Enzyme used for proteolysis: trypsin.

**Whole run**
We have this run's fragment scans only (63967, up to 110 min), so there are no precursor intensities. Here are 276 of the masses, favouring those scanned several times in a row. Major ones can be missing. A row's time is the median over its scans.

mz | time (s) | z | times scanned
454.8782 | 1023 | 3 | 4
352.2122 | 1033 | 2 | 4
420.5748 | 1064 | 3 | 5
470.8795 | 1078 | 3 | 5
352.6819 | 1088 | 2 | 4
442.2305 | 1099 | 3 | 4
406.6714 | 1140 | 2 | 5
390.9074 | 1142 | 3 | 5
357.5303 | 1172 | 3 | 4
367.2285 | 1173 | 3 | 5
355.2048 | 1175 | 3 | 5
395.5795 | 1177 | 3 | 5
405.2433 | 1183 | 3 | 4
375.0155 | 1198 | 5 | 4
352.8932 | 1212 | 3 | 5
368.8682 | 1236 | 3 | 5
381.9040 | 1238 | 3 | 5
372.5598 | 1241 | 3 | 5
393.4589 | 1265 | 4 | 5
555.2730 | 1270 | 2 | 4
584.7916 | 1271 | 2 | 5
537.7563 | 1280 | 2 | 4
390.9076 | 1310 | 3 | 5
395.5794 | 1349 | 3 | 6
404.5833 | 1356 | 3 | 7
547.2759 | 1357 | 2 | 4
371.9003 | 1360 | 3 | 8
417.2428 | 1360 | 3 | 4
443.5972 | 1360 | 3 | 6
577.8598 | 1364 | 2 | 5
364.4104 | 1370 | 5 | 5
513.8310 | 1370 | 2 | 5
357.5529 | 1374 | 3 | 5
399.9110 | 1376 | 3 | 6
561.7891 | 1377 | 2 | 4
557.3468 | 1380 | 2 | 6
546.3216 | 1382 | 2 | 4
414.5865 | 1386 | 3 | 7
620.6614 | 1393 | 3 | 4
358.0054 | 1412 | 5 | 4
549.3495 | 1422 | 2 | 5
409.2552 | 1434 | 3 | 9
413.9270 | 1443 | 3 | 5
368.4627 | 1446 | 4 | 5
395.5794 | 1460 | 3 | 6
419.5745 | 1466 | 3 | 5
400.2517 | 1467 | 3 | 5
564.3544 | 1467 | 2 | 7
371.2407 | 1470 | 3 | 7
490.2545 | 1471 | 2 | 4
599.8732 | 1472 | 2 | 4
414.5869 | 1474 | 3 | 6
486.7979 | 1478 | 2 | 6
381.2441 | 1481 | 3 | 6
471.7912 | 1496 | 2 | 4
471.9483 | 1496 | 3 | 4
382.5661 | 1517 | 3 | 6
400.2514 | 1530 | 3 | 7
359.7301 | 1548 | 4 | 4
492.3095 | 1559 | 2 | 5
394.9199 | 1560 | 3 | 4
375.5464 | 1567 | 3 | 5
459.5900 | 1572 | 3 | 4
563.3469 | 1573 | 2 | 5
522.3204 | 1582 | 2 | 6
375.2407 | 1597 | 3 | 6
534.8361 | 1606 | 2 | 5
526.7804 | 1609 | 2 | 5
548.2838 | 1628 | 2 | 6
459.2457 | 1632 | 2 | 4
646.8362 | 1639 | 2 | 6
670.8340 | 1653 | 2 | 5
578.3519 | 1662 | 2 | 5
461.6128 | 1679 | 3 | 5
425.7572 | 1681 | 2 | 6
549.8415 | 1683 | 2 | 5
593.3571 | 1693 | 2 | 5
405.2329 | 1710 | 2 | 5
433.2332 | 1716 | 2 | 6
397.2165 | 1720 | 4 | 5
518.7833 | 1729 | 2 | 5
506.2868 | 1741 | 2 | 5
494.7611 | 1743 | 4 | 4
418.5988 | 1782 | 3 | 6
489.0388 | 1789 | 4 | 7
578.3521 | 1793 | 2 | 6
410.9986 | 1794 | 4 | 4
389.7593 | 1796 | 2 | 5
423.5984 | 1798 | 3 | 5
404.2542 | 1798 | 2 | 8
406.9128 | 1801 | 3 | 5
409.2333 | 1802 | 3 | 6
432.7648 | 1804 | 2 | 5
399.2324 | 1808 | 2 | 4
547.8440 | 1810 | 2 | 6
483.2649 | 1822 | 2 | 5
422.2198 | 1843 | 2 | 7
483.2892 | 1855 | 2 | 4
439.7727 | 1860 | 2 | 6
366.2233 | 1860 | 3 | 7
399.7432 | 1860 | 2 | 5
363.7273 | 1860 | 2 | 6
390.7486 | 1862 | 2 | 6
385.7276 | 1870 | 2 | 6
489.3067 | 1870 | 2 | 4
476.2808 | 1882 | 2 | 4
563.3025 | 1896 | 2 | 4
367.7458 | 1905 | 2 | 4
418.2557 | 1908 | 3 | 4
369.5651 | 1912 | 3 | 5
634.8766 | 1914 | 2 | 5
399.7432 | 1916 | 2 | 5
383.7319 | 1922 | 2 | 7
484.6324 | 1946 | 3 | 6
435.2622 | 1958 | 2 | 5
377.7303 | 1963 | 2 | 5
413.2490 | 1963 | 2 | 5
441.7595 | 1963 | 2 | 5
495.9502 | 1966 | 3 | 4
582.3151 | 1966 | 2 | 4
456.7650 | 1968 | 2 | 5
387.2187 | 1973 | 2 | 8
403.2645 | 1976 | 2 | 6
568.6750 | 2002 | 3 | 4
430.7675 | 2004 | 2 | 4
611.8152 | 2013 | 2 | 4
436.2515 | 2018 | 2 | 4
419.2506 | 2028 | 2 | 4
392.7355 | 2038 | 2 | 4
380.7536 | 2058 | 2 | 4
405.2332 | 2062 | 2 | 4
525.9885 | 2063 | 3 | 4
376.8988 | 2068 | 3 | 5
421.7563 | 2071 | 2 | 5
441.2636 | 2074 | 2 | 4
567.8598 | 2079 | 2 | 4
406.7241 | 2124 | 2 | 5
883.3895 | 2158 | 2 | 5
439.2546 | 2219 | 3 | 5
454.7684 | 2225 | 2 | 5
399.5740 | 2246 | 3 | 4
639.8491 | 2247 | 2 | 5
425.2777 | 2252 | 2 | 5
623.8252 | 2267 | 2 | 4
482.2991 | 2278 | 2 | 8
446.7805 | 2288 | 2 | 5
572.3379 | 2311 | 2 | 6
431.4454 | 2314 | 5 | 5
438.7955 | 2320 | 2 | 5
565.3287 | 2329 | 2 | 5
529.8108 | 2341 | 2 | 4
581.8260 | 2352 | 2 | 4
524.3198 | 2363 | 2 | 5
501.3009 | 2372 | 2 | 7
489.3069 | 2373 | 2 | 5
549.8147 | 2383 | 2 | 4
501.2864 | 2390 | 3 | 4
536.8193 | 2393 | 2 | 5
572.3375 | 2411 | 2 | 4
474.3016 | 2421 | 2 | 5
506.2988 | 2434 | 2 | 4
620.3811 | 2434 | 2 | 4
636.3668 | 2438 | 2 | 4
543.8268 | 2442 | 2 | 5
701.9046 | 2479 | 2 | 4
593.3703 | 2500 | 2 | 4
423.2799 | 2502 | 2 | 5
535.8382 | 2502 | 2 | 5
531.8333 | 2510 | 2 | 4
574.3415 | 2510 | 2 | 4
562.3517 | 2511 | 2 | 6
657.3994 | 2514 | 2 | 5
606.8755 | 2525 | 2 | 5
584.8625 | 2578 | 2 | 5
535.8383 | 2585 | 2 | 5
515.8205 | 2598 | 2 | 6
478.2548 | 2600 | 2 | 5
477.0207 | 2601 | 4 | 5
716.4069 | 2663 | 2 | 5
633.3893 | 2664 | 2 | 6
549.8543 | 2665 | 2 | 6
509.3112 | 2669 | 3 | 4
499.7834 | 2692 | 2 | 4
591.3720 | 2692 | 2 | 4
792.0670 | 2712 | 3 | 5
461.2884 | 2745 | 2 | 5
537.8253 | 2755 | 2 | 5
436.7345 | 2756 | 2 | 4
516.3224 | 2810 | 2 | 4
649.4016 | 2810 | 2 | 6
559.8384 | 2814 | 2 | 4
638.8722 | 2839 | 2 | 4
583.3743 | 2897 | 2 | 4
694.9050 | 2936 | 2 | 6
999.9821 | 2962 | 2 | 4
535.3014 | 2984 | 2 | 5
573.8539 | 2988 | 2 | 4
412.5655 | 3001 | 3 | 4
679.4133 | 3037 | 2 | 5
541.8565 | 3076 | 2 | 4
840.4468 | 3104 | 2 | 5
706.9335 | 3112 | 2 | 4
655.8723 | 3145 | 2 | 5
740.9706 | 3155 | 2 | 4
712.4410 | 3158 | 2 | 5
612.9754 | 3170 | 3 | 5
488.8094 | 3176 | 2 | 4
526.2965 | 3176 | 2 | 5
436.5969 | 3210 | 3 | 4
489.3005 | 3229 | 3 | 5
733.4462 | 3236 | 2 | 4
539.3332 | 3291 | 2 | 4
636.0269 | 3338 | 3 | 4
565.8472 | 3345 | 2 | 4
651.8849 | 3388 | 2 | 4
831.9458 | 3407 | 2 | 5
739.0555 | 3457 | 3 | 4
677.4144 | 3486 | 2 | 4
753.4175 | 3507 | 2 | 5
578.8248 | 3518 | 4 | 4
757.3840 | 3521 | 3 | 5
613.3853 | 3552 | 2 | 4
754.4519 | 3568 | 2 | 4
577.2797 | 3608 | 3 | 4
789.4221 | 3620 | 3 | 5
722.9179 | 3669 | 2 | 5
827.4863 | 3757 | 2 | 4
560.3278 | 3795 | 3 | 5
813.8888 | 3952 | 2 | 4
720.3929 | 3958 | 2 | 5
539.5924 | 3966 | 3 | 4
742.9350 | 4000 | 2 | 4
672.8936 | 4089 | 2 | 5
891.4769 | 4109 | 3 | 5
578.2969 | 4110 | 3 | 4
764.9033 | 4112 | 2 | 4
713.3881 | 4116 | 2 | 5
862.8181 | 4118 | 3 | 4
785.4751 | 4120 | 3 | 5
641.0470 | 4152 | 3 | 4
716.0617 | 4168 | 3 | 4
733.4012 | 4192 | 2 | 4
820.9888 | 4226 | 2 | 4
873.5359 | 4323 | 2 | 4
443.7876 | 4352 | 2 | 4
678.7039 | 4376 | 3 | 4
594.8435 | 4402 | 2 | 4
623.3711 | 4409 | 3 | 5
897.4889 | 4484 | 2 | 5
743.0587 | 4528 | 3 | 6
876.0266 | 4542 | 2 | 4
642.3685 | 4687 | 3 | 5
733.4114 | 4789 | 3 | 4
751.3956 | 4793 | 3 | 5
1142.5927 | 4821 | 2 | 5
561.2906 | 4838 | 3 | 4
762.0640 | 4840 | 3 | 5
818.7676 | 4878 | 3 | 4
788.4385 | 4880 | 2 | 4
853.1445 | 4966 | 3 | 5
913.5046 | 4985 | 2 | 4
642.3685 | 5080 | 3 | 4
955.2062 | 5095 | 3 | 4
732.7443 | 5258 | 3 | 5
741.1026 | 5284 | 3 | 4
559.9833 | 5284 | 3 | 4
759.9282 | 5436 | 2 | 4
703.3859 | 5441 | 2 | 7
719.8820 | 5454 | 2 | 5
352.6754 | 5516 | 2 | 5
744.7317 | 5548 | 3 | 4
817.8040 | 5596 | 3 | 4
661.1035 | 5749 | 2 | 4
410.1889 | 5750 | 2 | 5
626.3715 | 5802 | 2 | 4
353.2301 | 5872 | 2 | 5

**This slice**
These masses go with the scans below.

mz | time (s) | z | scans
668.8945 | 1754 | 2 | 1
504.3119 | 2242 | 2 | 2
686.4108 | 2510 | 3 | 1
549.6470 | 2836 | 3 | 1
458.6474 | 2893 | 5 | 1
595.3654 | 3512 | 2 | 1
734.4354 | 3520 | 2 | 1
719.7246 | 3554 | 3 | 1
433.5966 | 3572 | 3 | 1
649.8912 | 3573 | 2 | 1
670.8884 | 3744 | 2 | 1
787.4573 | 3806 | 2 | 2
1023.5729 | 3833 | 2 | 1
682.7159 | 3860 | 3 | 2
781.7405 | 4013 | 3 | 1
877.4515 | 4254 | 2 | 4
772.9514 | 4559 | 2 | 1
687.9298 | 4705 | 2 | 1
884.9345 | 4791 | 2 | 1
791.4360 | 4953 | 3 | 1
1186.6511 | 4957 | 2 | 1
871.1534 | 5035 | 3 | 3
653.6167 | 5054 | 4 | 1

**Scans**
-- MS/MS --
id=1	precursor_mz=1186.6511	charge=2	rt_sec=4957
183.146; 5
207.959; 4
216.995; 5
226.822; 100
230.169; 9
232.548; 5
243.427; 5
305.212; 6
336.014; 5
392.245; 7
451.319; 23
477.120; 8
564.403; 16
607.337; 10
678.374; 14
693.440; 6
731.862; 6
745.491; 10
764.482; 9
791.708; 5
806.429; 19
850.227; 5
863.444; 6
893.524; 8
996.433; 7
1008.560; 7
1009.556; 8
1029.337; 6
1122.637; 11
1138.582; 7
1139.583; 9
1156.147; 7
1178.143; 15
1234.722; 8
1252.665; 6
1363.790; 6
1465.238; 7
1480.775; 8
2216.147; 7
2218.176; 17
Proposed peptide: [+304.2071]-SGSAAQGFQLLDEAELK[+304.2071]
ID confidence: 99%
Runners-up: none
Identified fragments:
m/z 305.212: cleaved tag
m/z 392.245: b(1)
m/z 451.319: y(1)
m/z 564.403: y(2)
m/z 607.337: b(4)
m/z 678.374: b(5)
m/z 693.440: y(3)
m/z 764.482: y(4)
m/z 806.429: b(6)
m/z 863.444: b(7)
m/z 893.524: y(5)
m/z 1008.560: y(6)
m/z 1009.556: y(6) M+1
m/z 1138.582: b(9)
m/z 1139.583: b(9) M+1
m/z 1178.143: precursor-NH3++
m/z 1234.722: y(8)

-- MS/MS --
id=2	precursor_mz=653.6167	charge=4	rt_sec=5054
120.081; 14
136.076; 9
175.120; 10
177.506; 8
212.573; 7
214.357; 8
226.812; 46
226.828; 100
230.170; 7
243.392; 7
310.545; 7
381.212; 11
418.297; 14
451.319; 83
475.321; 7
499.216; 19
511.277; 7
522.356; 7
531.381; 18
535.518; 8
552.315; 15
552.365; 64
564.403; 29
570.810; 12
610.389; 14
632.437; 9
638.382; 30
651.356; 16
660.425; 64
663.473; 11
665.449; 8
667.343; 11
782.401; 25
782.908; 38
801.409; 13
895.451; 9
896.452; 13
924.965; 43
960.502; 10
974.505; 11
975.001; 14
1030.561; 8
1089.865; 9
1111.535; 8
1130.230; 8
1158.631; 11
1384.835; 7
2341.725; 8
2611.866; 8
Proposed peptide: [+304.2071]-LIEPTDGQIIFDGQDITK[+304.2071]
ID confidence: 90%
Runners-up: none
Identified fragments:
m/z 120.081: imm F
m/z 418.297: b(1)
m/z 451.319: y(1)
m/z 499.216: PTDGQ internal
m/z 531.381: b(2)
m/z 552.365: y(2)
m/z 660.425: b(3)
m/z 665.449: y(3)
m/z 1030.561: b(7)
m/z 1158.631: b(8)

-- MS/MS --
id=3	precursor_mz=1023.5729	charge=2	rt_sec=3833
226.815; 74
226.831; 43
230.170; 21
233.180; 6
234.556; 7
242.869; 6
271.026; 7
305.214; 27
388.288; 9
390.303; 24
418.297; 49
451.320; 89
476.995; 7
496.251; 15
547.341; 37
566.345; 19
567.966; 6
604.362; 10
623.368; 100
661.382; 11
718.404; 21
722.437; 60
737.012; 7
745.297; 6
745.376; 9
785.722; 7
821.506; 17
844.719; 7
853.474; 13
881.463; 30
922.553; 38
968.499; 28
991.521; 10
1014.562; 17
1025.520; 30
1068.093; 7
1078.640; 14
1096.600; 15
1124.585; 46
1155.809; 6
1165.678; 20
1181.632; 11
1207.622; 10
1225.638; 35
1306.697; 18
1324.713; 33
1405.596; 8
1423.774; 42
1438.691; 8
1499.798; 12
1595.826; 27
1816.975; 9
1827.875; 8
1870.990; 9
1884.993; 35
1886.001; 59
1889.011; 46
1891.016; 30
Proposed peptide: [+304.2071]-IEGGGYSGVTVVGDK[+304.2071]
ID confidence: 99%
Runners-up: none
Identified fragments:
m/z 305.214: cleaved tag
m/z 390.303: a(1)
m/z 418.297: b(1)
m/z 451.320: y(1)
m/z 547.341: b(2)
m/z 566.345: y(2)
m/z 604.362: b(3)
m/z 623.368: y(3)
m/z 661.382: b(4)
m/z 718.404: b(5)
m/z 722.437: y(4)
m/z 821.506: y(5)
m/z 853.474: a(6)
m/z 881.463: b(6)
m/z 922.553: y(6)
m/z 968.499: b(7)
m/z 1014.562: precursor-H2O++
m/z 1025.520: b(8)
m/z 1078.640: y(8)
m/z 1096.600: a(9)
m/z 1124.585: b(9)
m/z 1165.678: y(9)
m/z 1207.622: b(10)-H2O
m/z 1225.638: b(10)
m/z 1306.697: b(11)-H2O
m/z 1324.713: b(11)
m/z 1423.774: b(12)
m/z 1499.798: y(13)
m/z 1595.826: b(14)

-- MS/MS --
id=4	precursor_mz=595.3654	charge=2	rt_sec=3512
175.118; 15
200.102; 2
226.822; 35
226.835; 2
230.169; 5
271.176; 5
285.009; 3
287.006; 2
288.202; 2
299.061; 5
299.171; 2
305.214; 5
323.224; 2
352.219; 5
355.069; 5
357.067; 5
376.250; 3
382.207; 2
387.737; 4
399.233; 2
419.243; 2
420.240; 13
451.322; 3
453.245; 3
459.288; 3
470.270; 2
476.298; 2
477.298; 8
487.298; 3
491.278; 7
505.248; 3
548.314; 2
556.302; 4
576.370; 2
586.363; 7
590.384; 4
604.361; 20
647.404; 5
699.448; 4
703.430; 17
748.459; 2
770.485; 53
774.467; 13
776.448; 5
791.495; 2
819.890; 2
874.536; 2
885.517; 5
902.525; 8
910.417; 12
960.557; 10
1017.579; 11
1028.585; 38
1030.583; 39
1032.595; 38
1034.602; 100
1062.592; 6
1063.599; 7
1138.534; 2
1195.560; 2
Proposed peptide: [+304.2071]-DAIVAQLR
ID confidence: 99%
Runners-up: none
Identified fragments:
m/z 175.118: y(1)
m/z 271.176: y(2)-NH3
m/z 288.202: y(2)
m/z 299.171: VAQ internal
m/z 305.214: cleaved tag
m/z 399.233: y(3)-NH3
m/z 420.240: b(1)
m/z 470.270: y(4)-NH3
m/z 487.298: y(4)
m/z 491.278: b(2)
m/z 576.370: a(3)
m/z 586.363: y(5)
m/z 604.361: b(3)
m/z 699.448: y(6)
m/z 703.430: b(4)
m/z 770.485: y(7)
m/z 774.467: b(5)
m/z 874.536: a(6)
m/z 902.525: b(6)

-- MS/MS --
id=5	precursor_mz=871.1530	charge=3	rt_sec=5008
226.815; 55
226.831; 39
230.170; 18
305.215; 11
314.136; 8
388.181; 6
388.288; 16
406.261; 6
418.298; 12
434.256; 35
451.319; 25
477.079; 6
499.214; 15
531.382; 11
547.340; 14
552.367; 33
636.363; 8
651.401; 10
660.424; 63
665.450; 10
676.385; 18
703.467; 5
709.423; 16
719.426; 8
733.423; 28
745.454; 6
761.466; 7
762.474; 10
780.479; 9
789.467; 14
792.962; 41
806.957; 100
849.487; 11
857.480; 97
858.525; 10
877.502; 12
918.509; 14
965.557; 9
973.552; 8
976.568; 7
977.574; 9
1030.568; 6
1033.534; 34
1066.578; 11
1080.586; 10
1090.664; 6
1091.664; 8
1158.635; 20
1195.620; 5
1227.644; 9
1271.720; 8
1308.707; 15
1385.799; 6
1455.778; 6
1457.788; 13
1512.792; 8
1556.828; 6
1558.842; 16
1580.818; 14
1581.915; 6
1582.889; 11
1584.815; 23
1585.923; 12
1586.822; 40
The same neutral mass as scan 2, in a different charge state. Shared peaks include that scan's b(1), b(2), b(3), b(7), b(8), y(1), y(2) and y(3).
Proposed peptide: [+304.2071]-LIEPTDGQIIFDGQDITK[+304.2071]
ID confidence: 99%
Runners-up: none
Identified fragments:
m/z 305.215: cleaved tag
m/z 314.136: PTD internal
m/z 418.298: b(1)
m/z 451.319: y(1)
m/z 499.214: PTDGQ internal
m/z 531.382: b(2)
m/z 552.367: y(2)
m/z 660.424: b(3)
m/z 665.450: y(3)
m/z 762.474: y(4)-H2O
m/z 780.479: y(4)
m/z 858.525: b(5)
m/z 965.557: y(6)
m/z 973.552: b(6)
m/z 1030.568: b(7)
m/z 1080.586: y(7)
m/z 1158.635: b(8)
m/z 1227.644: y(8)
m/z 1271.720: b(9)

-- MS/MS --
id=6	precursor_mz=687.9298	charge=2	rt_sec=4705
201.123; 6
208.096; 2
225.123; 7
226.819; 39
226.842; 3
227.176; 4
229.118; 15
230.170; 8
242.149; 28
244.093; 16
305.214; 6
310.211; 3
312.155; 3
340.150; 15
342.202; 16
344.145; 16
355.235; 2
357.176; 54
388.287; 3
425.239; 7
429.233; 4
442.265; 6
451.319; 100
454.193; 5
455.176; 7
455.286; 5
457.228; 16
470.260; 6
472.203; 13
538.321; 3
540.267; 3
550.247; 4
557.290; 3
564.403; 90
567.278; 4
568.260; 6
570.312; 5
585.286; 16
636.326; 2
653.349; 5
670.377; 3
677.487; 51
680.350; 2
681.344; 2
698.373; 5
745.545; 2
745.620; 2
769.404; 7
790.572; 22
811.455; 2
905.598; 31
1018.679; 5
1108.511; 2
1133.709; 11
Proposed peptide: LQDIDLLIK[+304.2071]
ID confidence: 99%
Runners-up: none
Identified fragments:
m/z 201.123: DI-CO internal
m/z 225.123: b(2)-NH3
m/z 227.176: LL internal
m/z 229.118: DI internal
m/z 242.149: b(2)
m/z 244.093: QD internal
m/z 305.214: cleaved tag
m/z 340.150: b(3)-NH3
m/z 342.202: IDL internal
m/z 344.145: DID internal
m/z 357.176: b(3)
m/z 442.265: a(4)
m/z 451.319: y(1)
m/z 455.286: IDLL internal
m/z 457.228: DIDL internal
m/z 470.260: b(4)
m/z 472.203: QDID internal
m/z 557.290: a(5)
m/z 564.403: y(2)
m/z 567.278: b(5)-H2O
m/z 568.260: b(5)-NH3
m/z 585.286: b(5)
m/z 670.377: a(6)
m/z 677.487: y(3)
m/z 681.344: b(6)-NH3
m/z 698.373: b(6)
m/z 790.572: y(4)
m/z 811.455: b(7)
m/z 905.598: y(5)
m/z 1018.679: y(6)
m/z 1133.709: y(7)

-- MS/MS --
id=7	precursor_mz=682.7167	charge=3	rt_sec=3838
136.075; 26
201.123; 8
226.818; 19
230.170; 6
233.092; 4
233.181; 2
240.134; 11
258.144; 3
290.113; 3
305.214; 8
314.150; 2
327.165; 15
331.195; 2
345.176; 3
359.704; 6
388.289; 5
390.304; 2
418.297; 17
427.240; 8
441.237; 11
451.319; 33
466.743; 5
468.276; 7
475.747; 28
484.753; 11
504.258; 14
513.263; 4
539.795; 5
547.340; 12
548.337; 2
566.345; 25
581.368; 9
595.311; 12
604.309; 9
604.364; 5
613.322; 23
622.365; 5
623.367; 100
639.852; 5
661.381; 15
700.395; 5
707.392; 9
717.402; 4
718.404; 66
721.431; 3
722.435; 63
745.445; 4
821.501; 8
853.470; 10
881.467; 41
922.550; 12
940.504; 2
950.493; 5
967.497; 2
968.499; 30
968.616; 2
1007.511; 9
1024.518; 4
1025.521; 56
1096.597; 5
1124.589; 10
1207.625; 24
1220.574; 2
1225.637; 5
Same neutral mass as scan 3, in a different charge state and at about the same time. Shared peaks include scan 3's b(9), b(10), y(1), y(2), y(3), y(4), y(5) and y(6).
Proposed peptide: [+304.2071]-IEGGGYSGVTVVGDK[+304.2071]
ID confidence: 99%
Runners-up: none
Identified fragments:
m/z 136.075: imm Y
m/z 201.123: VT internal
m/z 240.134: GVT-H2O internal
m/z 258.144: GVT internal
m/z 305.214: cleaved tag
m/z 345.176: SGVT internal
m/z 390.304: a(1)
m/z 418.297: b(1)
m/z 451.319: y(1)
m/z 547.340: b(2)
m/z 548.337: y(2)-H2O
m/z 566.345: y(2)
m/z 604.364: b(3)
m/z 623.367: y(3)
m/z 661.381: b(4)
m/z 700.395: b(5)-H2O
m/z 718.404: b(5)
m/z 722.435: y(4)
m/z 821.501: y(5)
m/z 853.470: a(6)
m/z 881.467: b(6)
m/z 922.550: y(6)
m/z 940.504: a(7)
m/z 950.493: b(7)-H2O
m/z 968.499: b(7)
m/z 1007.511: b(8)-H2O
m/z 1025.521: b(8)
m/z 1096.597: a(9)
m/z 1124.589: b(9)
m/z 1207.625: b(10)-H2O
m/z 1225.637: b(10)

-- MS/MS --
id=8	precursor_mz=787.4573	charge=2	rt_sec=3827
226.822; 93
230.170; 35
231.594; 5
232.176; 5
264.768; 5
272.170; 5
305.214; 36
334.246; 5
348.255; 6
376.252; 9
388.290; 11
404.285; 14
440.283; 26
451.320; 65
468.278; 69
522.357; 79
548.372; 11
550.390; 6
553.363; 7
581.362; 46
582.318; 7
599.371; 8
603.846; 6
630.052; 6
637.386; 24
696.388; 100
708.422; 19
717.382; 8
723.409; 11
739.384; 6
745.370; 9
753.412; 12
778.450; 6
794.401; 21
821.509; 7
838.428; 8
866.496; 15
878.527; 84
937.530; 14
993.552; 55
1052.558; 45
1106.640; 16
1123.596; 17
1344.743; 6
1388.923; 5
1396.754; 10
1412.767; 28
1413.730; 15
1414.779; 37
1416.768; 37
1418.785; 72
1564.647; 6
Proposed peptide: [+304.2071]-YLDGLADAK[+304.2071]
ID confidence: 99%
Runners-up: none
Identified fragments:
m/z 305.214: cleaved tag
m/z 440.283: a(1)
m/z 451.320: y(1)
m/z 468.278: b(1)
m/z 522.357: y(2)
m/z 553.363: a(2)
m/z 581.362: b(2)
m/z 637.386: y(3)
m/z 696.388: b(3)
m/z 708.422: y(4)
m/z 753.412: b(4)
m/z 778.450: precursor-H2O++
m/z 821.509: y(5)
m/z 866.496: b(5)
m/z 878.527: y(6)
m/z 937.530: b(6)
m/z 993.552: y(7)
m/z 1052.558: b(7)
m/z 1106.640: y(8)
m/z 1123.596: b(8)

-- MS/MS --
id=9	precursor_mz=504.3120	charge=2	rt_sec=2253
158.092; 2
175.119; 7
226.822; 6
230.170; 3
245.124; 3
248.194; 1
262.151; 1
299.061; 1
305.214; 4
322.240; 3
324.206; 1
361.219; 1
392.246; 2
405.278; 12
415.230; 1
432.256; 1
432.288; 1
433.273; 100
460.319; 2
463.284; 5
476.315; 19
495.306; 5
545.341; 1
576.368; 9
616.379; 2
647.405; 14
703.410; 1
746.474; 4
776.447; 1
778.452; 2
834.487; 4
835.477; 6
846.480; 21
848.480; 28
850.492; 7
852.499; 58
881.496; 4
Proposed peptide: [+304.2071]-SAIAVSR
ID confidence: 99%
Runners-up: none
Identified fragments:
m/z 158.092: y(1)-NH3
m/z 175.119: y(1)
m/z 245.124: y(2)-NH3
m/z 262.151: y(2)
m/z 305.214: cleaved tag
m/z 361.219: y(3)
m/z 392.246: b(1)
m/z 415.230: y(4)-NH3
m/z 432.256: y(4)
m/z 463.284: b(2)
m/z 495.306: precursor-H2O++
m/z 545.341: y(5)
m/z 576.368: b(3)
m/z 616.379: y(6)
m/z 647.405: b(4)
m/z 746.474: b(5)

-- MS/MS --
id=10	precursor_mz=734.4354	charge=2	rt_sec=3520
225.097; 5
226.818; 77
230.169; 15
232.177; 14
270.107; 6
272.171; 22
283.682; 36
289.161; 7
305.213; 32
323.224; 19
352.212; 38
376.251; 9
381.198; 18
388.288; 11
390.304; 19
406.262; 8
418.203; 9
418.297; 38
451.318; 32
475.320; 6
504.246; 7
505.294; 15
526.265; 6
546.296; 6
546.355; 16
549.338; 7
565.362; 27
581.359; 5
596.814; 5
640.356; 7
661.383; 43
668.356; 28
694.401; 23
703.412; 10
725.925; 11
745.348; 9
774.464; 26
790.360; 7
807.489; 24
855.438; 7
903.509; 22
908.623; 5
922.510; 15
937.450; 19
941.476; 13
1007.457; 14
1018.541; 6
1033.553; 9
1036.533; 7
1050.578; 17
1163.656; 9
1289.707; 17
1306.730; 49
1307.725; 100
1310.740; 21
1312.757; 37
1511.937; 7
Proposed peptide: [+304.2071]-IQDLENK[+304.2071]
ID confidence: 99%
Runners-up: none
Identified fragments:
m/z 305.213: cleaved tag
m/z 390.304: a(1)
m/z 418.297: b(1)
m/z 451.318: y(1)
m/z 546.355: b(2)
m/z 565.362: y(2)
m/z 661.383: b(3)
m/z 694.401: y(3)
m/z 725.925: precursor-NH3++
m/z 774.464: b(4)
m/z 807.489: y(4)
m/z 903.509: b(5)
m/z 922.510: y(5)
m/z 1033.553: y(6)-NH3
m/z 1050.578: y(6)

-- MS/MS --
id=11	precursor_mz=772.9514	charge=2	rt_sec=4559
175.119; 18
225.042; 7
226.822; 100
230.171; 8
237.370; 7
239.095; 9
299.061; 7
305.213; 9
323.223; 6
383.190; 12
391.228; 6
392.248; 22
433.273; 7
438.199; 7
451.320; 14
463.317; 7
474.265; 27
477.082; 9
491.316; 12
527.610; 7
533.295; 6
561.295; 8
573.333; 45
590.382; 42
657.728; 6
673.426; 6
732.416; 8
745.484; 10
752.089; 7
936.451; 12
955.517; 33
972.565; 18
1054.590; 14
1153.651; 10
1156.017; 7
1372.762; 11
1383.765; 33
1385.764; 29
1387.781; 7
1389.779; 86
Proposed peptide: [+304.2071]-SVVPVADVLQ[+0.9840]GR
ID confidence: 95%
Runners-up: none
Identified fragments:
m/z 175.119: y(1)
m/z 305.213: cleaved tag
m/z 383.190: PVAD internal
m/z 392.248: b(1)
m/z 463.317: a(2)
m/z 474.265: y(4)
m/z 491.316: b(2)
m/z 573.333: y(5)
m/z 590.382: b(3)
m/z 955.517: y(9)
m/z 972.565: b(7)
m/z 1054.590: y(10)
m/z 1153.651: y(11)

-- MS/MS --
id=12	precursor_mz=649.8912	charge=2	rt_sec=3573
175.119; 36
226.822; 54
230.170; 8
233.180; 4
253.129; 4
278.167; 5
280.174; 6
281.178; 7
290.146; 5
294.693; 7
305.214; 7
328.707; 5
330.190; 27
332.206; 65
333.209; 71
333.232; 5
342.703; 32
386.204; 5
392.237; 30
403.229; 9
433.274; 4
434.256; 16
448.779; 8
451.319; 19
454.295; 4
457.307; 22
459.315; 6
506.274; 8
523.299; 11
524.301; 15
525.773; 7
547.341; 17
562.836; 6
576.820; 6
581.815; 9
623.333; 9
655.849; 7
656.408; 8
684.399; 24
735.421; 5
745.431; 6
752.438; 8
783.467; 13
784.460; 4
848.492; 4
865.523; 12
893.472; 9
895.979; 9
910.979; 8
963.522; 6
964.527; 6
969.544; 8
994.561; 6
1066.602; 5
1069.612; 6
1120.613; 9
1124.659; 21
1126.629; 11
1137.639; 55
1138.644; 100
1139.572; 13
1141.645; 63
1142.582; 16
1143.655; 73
Proposed peptide: [+304.2071]-EIHVLLDR
ID confidence: 90%
Runners-up: [+304.2071]-EIHVILDR - 10%
These differ only by I and L, which have the same mass.
Identified fragments for the first candidate:
m/z 175.119: y(1)
m/z 290.146: y(2)
m/z 305.214: cleaved tag
m/z 386.204: y(3)-NH3
m/z 392.237: b(4)++
m/z 403.229: y(3)
m/z 434.256: b(1)
m/z 448.779: b(5)++
m/z 547.341: b(2)
m/z 562.836: b(7)++
m/z 656.408: a(3)
m/z 684.399: b(3)
m/z 752.438: y(6)
m/z 783.467: b(4)
m/z 848.492: y(7)-NH3
m/z 865.523: y(7)
m/z 1124.659: b(7)

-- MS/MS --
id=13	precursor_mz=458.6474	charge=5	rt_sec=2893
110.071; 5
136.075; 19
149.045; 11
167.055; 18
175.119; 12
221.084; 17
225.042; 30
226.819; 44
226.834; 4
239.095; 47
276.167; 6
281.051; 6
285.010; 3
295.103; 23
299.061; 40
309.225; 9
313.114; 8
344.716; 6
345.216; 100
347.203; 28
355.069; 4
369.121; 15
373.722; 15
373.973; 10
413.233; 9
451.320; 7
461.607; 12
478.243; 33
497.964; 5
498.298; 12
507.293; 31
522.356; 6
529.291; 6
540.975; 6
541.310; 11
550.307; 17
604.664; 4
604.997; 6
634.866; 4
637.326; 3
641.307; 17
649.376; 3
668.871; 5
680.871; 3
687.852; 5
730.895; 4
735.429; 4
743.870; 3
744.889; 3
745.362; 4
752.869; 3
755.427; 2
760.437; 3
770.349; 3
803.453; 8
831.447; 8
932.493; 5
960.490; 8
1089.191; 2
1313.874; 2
Proposed peptide: [+304.2071]-RIDPETIRPHEYMATR
ID confidence: 99%
Runners-up: none
Identified fragments:
m/z 110.071: imm H
m/z 136.075: imm Y
m/z 175.119: y(1)
m/z 276.167: y(2)
m/z 345.216: b(3)++
m/z 347.203: y(3)
m/z 461.607: b(9)+++
m/z 478.243: y(4)
m/z 507.293: b(10)+++
m/z 550.307: b(11)+++
m/z 604.664: b(12)+++
m/z 604.997: b(12)+++ M+1
m/z 634.866: b(8)-NH3++
m/z 637.326: y(10)++
m/z 641.307: y(5)
m/z 687.852: y(11)++
m/z 760.437: b(10)++
m/z 770.349: y(6)

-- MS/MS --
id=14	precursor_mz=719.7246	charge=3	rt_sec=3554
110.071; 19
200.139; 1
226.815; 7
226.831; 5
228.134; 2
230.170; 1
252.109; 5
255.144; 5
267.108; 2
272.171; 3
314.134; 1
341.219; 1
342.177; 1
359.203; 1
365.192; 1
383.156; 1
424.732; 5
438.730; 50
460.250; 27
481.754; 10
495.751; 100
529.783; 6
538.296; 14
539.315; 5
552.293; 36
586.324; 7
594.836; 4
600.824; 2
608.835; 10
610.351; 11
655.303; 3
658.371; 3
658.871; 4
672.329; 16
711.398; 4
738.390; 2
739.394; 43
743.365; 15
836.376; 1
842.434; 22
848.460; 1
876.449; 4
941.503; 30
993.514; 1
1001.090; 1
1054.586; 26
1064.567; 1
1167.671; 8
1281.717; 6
Proposed peptide: [+304.2071]-YAAEHNIIVVAPDTSPR
ID confidence: 99%
Runners-up: none
Identified fragments:
m/z 110.071: imm H
m/z 200.139: NI-CO internal
m/z 228.134: NI internal
m/z 252.109: HN internal
m/z 255.144: y(2)-NH3
m/z 267.108: EH internal
m/z 272.171: y(2)
m/z 314.134: PDT internal
m/z 341.219: NII internal
m/z 342.177: y(3)-NH3
m/z 359.203: y(3)
m/z 365.192: HNI internal
m/z 438.730: b(5)++
m/z 460.250: y(4)
m/z 495.751: b(6)++
m/z 539.315: b(2)
m/z 552.293: b(7)++
m/z 608.835: b(8)++
m/z 610.351: b(3)
m/z 655.303: y(6)-NH3
m/z 658.371: b(9)++
m/z 658.871: b(9)++ M+1
m/z 672.329: y(6)
m/z 711.398: a(4)
m/z 739.394: b(4)
m/z 743.365: y(7)
m/z 842.434: y(8)
m/z 848.460: a(5)
m/z 876.449: b(5)
m/z 941.503: y(9)
m/z 1054.586: y(10)
m/z 1167.671: y(11)
m/z 1281.717: y(12)

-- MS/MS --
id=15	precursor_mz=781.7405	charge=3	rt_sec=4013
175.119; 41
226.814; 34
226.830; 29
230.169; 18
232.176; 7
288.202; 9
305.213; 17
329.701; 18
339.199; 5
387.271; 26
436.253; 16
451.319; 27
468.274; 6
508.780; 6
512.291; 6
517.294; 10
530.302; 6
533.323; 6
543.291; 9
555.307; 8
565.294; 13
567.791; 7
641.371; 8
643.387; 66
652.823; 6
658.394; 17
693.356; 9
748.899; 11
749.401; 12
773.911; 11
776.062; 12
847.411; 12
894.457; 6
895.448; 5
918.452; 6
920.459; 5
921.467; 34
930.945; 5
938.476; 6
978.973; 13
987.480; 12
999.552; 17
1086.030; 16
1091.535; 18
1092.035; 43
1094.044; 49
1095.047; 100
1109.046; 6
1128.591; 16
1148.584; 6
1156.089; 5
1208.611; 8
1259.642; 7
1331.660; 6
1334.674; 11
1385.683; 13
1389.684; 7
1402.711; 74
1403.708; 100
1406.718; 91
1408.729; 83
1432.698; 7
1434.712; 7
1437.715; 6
Proposed peptide: [+304.2071]-YSYEASLMALHDRDVIR
ID confidence: 99%
Runners-up: none
Identified fragments:
m/z 175.119: y(1)
m/z 288.202: y(2)
m/z 305.213: cleaved tag
m/z 329.701: y(5)++
m/z 387.271: y(3)
m/z 468.274: b(1)
m/z 512.291: y(8)++
m/z 555.307: b(2)
m/z 641.371: y(5)-NH3
m/z 658.394: y(5)
m/z 748.899: y(13)++
m/z 749.401: y(13)++ M+1
m/z 776.062: precursor-NH3+++
m/z 847.411: b(4)
m/z 918.452: b(5)
m/z 921.467: b(13)++
m/z 938.476: y(16)++
m/z 978.973: b(14)++
m/z 987.480: b(6)-H2O
m/z 1208.611: y(10)-NH3
m/z 1408.729: y(12)-NH3
Likely co-fragmented peptide: [+304.2071]-MEQLDLNQIR (2+), giving y(4) 530.302, b(2) 565.294, y(5) 643.387, b(3) 693.356, y(8) 999.552, y(9) 1128.591, b(7) 1148.584

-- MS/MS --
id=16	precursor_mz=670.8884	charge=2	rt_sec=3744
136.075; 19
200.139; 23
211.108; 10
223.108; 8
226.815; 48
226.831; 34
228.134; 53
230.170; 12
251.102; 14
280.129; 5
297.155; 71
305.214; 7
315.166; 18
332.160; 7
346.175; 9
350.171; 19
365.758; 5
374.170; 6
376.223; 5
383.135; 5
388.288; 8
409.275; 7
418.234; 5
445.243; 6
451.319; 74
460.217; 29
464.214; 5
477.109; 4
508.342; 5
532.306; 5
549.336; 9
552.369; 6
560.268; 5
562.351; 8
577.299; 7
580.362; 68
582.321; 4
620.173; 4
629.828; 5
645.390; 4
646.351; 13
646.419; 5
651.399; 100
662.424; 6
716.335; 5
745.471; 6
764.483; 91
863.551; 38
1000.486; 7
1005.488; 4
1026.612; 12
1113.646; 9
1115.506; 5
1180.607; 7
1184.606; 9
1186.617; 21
Proposed peptide: NLSYVLAEK[+304.2071]
ID confidence: 99%
Runners-up: none
Identified fragments:
m/z 136.075: imm Y
m/z 200.139: a(2)
m/z 211.108: b(2)-NH3
m/z 223.108: SY-CO internal
m/z 228.134: b(2)
m/z 251.102: SY internal
m/z 297.155: b(3)-H2O
m/z 305.214: cleaved tag
m/z 315.166: b(3)
m/z 332.160: SYV-H2O internal
m/z 350.171: SYV internal
m/z 376.223: YVL internal
m/z 451.319: y(1)
m/z 460.217: b(4)-H2O
m/z 560.268: b(5)-NH3
m/z 562.351: y(2)-H2O
m/z 577.299: b(5)
m/z 580.362: y(2)
m/z 651.399: y(3)
m/z 764.483: y(4)
m/z 863.551: y(5)
m/z 1026.612: y(6)
m/z 1113.646: y(7)

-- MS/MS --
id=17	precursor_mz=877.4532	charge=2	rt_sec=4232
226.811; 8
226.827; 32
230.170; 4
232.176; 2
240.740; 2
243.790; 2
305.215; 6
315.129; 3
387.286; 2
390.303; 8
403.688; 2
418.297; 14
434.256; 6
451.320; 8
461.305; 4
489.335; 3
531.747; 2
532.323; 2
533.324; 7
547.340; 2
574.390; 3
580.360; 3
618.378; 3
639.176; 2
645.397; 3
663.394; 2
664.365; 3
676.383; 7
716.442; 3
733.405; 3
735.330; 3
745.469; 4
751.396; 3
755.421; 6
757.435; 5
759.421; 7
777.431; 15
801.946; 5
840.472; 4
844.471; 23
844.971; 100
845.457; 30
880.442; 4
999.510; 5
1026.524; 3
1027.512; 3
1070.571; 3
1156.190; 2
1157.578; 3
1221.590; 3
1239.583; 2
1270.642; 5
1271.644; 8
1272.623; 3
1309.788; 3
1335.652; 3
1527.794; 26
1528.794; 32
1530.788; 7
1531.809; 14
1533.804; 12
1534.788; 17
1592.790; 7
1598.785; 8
Proposed peptide: [+304.2071]-IDMSEFM[+15.9949]EK[+304.2071]
ID confidence: 85%
Runners-up: other - 15%
Identified fragments:
m/z 305.215: cleaved tag
m/z 390.303: a(1)
m/z 418.297: b(1)
m/z 451.320: y(1)
m/z 533.324: b(2)
m/z 580.360: y(2)
m/z 663.394: y(3)-CH4SO
m/z 664.365: b(3)
m/z 751.396: b(4)
m/z 845.457: precursor-CH4SO++
m/z 880.442: b(5)
m/z 999.510: a(6)
m/z 1027.512: b(6)
m/z 1157.578: y(7)-CH4SO
m/z 1221.590: y(7)
m/z 1239.583: b(8)-CH4SO

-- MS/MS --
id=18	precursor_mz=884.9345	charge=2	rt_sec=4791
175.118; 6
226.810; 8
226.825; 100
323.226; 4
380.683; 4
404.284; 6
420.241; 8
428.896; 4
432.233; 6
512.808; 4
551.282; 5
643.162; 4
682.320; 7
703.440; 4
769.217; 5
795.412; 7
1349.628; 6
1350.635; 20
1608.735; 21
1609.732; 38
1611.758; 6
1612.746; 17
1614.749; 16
Proposed peptide: [+304.2071]-DMMILGENEWAR
ID confidence: 99%
Runners-up: none
Identified fragments:
m/z 175.118: y(1)
m/z 420.241: b(1)
m/z 432.233: y(3)
m/z 551.282: b(2)
m/z 682.320: b(3)
m/z 1349.628: y(11)

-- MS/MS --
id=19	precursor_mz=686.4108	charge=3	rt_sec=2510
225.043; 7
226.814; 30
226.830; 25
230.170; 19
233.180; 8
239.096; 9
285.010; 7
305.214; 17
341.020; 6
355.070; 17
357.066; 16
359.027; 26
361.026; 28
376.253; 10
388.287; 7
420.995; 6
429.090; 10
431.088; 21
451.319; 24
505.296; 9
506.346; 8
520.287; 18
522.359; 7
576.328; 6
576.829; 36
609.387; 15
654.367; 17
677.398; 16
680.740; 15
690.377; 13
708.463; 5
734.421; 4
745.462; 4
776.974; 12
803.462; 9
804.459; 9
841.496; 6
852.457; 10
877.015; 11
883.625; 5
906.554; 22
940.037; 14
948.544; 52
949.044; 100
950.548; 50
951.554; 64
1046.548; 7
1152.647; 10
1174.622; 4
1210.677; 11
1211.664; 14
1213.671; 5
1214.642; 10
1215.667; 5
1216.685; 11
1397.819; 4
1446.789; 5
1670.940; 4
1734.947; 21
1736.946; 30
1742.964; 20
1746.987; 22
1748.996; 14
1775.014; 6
Proposed peptide: [+304.2071]-AEGQLNEQK[+304.2071]K[+304.2071]
ID confidence: 90%
Runners-up: none
Identified fragments:
m/z 305.214: cleaved tag
m/z 376.253: b(1)
m/z 451.319: y(1)
m/z 505.296: b(2)
m/z 506.346: y(3)++
m/z 680.740: precursor-NH3+++
m/z 690.377: b(4)
m/z 776.974: y(8)++
m/z 803.462: b(5)
m/z 804.459: b(5) M+1
m/z 841.496: y(9)++
m/z 883.625: y(2)
m/z 1046.548: b(7)

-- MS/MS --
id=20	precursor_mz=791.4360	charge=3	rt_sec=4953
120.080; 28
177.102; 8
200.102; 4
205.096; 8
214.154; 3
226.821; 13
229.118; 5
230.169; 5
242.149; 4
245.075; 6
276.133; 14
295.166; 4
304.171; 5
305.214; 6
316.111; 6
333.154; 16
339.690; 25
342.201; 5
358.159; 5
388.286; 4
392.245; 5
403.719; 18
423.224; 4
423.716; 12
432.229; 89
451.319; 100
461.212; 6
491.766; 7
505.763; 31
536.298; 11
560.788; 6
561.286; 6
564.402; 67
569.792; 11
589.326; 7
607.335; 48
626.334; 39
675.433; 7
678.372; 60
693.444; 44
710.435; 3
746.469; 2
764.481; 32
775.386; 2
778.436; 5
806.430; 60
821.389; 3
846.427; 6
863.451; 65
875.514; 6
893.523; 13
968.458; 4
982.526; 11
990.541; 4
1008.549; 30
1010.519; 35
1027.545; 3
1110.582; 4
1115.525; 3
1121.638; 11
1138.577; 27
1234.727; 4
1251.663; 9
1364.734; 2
Same neutral mass as scan 1, in a different charge state and at about the same time. The peaks in common include scan 1's b(9), y(1), y(2), y(3), y(4), y(5), y(6) and y(8).
Proposed peptide: [+304.2071]-SGSAAQGFQLLDEAELK[+304.2071]
ID confidence: 99%
Runners-up: none
Identified fragments:
m/z 120.080: imm F
m/z 177.102: GF-CO internal
m/z 200.102: AQ internal
m/z 205.096: GF internal
m/z 214.154: QL-CO internal
m/z 229.118: LD internal
m/z 242.149: QL internal
m/z 245.075: DE internal
m/z 276.133: FQ internal
m/z 305.214: cleaved tag
m/z 316.111: DEA internal
m/z 333.154: QGF internal
m/z 342.201: LLD internal
m/z 358.159: LDE internal
m/z 392.245: b(1)
m/z 451.319: y(1)
m/z 461.212: QGFQ internal
m/z 536.298: b(3)
m/z 564.402: y(2)
m/z 589.326: b(4)-H2O
m/z 607.335: b(4)
m/z 675.433: y(3)-H2O
m/z 678.372: b(5)
m/z 693.444: y(3)
m/z 746.469: y(4)-H2O
m/z 764.481: y(4)
m/z 778.436: a(6)
m/z 806.430: b(6)
m/z 846.427: b(7)-NH3
m/z 863.451: b(7)
m/z 875.514: y(5)-H2O
m/z 893.523: y(5)
m/z 982.526: a(8)
m/z 990.541: y(6)-H2O
m/z 1008.549: y(6)
m/z 1010.519: b(8)
m/z 1110.582: a(9)
m/z 1121.638: y(7)
m/z 1138.577: b(9)
m/z 1234.727: y(8)
m/z 1251.663: b(10)
m/z 1364.734: b(11)
Likely co-fragmented peptide: [+304.2071]-SEEGNFFYGVEVASTK[+304.2071] (3+), giving y(4) 710.435, b(5) 821.389, b(6) 968.458, b(7) 1115.525

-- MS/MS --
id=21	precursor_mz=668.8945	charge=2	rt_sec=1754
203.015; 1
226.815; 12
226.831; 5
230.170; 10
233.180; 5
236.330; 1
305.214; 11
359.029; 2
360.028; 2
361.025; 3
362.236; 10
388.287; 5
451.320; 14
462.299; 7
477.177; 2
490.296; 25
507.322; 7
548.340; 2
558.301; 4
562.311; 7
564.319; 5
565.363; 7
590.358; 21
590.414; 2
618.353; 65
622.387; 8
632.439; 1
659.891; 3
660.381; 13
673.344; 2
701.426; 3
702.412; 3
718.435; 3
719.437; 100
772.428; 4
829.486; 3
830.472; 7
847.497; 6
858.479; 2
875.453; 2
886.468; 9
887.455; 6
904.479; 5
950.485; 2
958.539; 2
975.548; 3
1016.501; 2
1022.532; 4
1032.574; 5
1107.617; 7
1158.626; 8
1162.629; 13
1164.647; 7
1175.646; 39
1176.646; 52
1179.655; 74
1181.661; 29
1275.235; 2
Proposed peptide: [+304.2071]-GQQPGNK[+304.2071]
ID confidence: 99%
Runners-up: none
Identified fragments:
m/z 305.214: cleaved tag
m/z 362.236: b(1)
m/z 451.320: y(1)
m/z 462.299: a(2)
m/z 490.296: b(2)
m/z 548.340: y(2)-NH3
m/z 565.363: y(2)
m/z 590.358: a(3)
m/z 618.353: b(3)
m/z 622.387: y(3)
m/z 659.891: precursor-H2O++
m/z 660.381: precursor-NH3++
m/z 701.426: y(4)-H2O
m/z 702.412: y(4)-NH3
m/z 719.437: y(4)
m/z 772.428: b(5)
m/z 830.472: y(5)-NH3
m/z 847.497: y(5)
m/z 858.479: a(6)
m/z 886.468: b(6)
m/z 975.548: y(6)

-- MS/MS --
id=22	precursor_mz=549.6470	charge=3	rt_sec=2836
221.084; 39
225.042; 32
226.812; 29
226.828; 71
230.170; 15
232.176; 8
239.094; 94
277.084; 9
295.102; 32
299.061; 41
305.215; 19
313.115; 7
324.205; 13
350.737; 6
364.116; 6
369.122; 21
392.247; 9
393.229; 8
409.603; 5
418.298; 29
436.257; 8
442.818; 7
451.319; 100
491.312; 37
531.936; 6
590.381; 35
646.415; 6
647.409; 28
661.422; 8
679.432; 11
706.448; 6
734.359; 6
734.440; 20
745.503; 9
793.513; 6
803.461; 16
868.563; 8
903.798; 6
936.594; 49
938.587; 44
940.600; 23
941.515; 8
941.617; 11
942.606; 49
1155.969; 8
Proposed peptide: [+304.2071]-SVVGSSM[+15.9949]EVK[+304.2071]
ID confidence: 99%
Runners-up: none
Identified fragments:
m/z 305.215: cleaved tag
m/z 364.116: SM[+15.9949]E internal
m/z 392.247: b(1)
m/z 451.319: y(1)
m/z 491.312: b(2)
m/z 590.381: b(3)
m/z 647.409: b(4)
m/z 661.422: y(3)-H2O
m/z 679.432: y(3)
m/z 706.448: a(5)
m/z 734.440: b(5)
m/z 803.461: b(6)-H2O

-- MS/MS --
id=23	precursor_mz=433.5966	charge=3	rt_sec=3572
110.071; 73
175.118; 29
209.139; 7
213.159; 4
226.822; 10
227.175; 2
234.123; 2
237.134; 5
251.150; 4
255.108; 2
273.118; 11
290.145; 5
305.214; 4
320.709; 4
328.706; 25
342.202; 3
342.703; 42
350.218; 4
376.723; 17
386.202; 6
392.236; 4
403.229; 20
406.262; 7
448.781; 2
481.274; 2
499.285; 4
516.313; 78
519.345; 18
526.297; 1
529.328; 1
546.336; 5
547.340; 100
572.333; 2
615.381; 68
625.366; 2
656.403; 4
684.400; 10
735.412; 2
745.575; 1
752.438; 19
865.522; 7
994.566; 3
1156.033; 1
Same neutral mass as scan 12, at another charge and at about the same time. Recurring here: that scan's b(3), b(4)++, b(5)++, y(1), y(2), y(3), y(6) and y(7).
Proposed peptide: [+304.2071]-EIHVLLDR
ID confidence: 90%
Runners-up: [+304.2071]-EIHVILDR - 10%
These differ only by I and L, which have the same mass.
Identified fragments for the first candidate:
m/z 110.071: imm H
m/z 175.118: y(1)
m/z 209.139: HV-CO internal
m/z 213.159: VL internal
m/z 227.175: LL internal
m/z 237.134: HV internal
m/z 251.150: IH internal
m/z 273.118: y(2)-NH3
m/z 290.145: y(2)
m/z 305.214: cleaved tag
m/z 342.202: LLD internal
m/z 342.703: b(3)++
m/z 350.218: IHV internal
m/z 376.723: y(6)++
m/z 386.202: y(3)-NH3
m/z 392.236: b(4)++
m/z 403.229: y(3)
m/z 406.262: a(1)
m/z 448.781: b(5)++
m/z 499.285: y(4)-NH3
m/z 516.313: y(4)
m/z 519.345: a(2)
m/z 529.328: b(2)-H2O
m/z 547.340: b(2)
m/z 615.381: y(5)
m/z 656.403: a(3)
m/z 684.400: b(3)
m/z 735.412: y(6)-NH3
m/z 752.438: y(6)
m/z 865.522: y(7)

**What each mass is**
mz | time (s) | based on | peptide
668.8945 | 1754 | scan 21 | [+304.2071]-GQQPGNK[+304.2071]
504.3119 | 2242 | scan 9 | [+304.2071]-SAIAVSR
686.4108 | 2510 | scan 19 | [+304.2071]-AEGQLNEQK[+304.2071]K[+304.2071]
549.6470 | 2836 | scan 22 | [+304.2071]-SVVGSSM[+15.9949]EVK[+304.2071]
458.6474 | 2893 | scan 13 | [+304.2071]-RIDPETIRPHEYMATR
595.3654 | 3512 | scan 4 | [+304.2071]-DAIVAQLR
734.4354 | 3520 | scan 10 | [+304.2071]-IQDLENK[+304.2071]
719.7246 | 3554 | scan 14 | [+304.2071]-YAAEHNIIVVAPDTSPR
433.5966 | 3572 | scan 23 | [+304.2071]-EIHVLLDR
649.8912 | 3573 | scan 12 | [+304.2071]-EIHVLLDR
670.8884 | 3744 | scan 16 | NLSYVLAEK[+304.2071]
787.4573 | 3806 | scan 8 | [+304.2071]-YLDGLADAK[+304.2071]
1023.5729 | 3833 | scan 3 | [+304.2071]-IEGGGYSGVTVVGDK[+304.2071]
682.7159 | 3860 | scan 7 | [+304.2071]-IEGGGYSGVTVVGDK[+304.2071]
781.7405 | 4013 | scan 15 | [+304.2071]-YSYEASLMALHDRDVIR
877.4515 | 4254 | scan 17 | [+304.2071]-IDMSEFM[+15.9949]EK[+304.2071]
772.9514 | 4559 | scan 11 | [+304.2071]-SVVPVADVLQ[+0.9840]GR
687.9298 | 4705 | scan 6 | LQDIDLLIK[+304.2071]
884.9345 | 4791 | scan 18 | [+304.2071]-DMMILGENEWAR
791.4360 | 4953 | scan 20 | [+304.2071]-SGSAAQGFQLLDEAELK[+304.2071]
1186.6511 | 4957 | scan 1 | [+304.2071]-SGSAAQGFQLLDEAELK[+304.2071]
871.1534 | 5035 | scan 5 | [+304.2071]-LIEPTDGQIIFDGQDITK[+304.2071]
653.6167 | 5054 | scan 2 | [+304.2071]-LIEPTDGQIIFDGQDITK[+304.2071]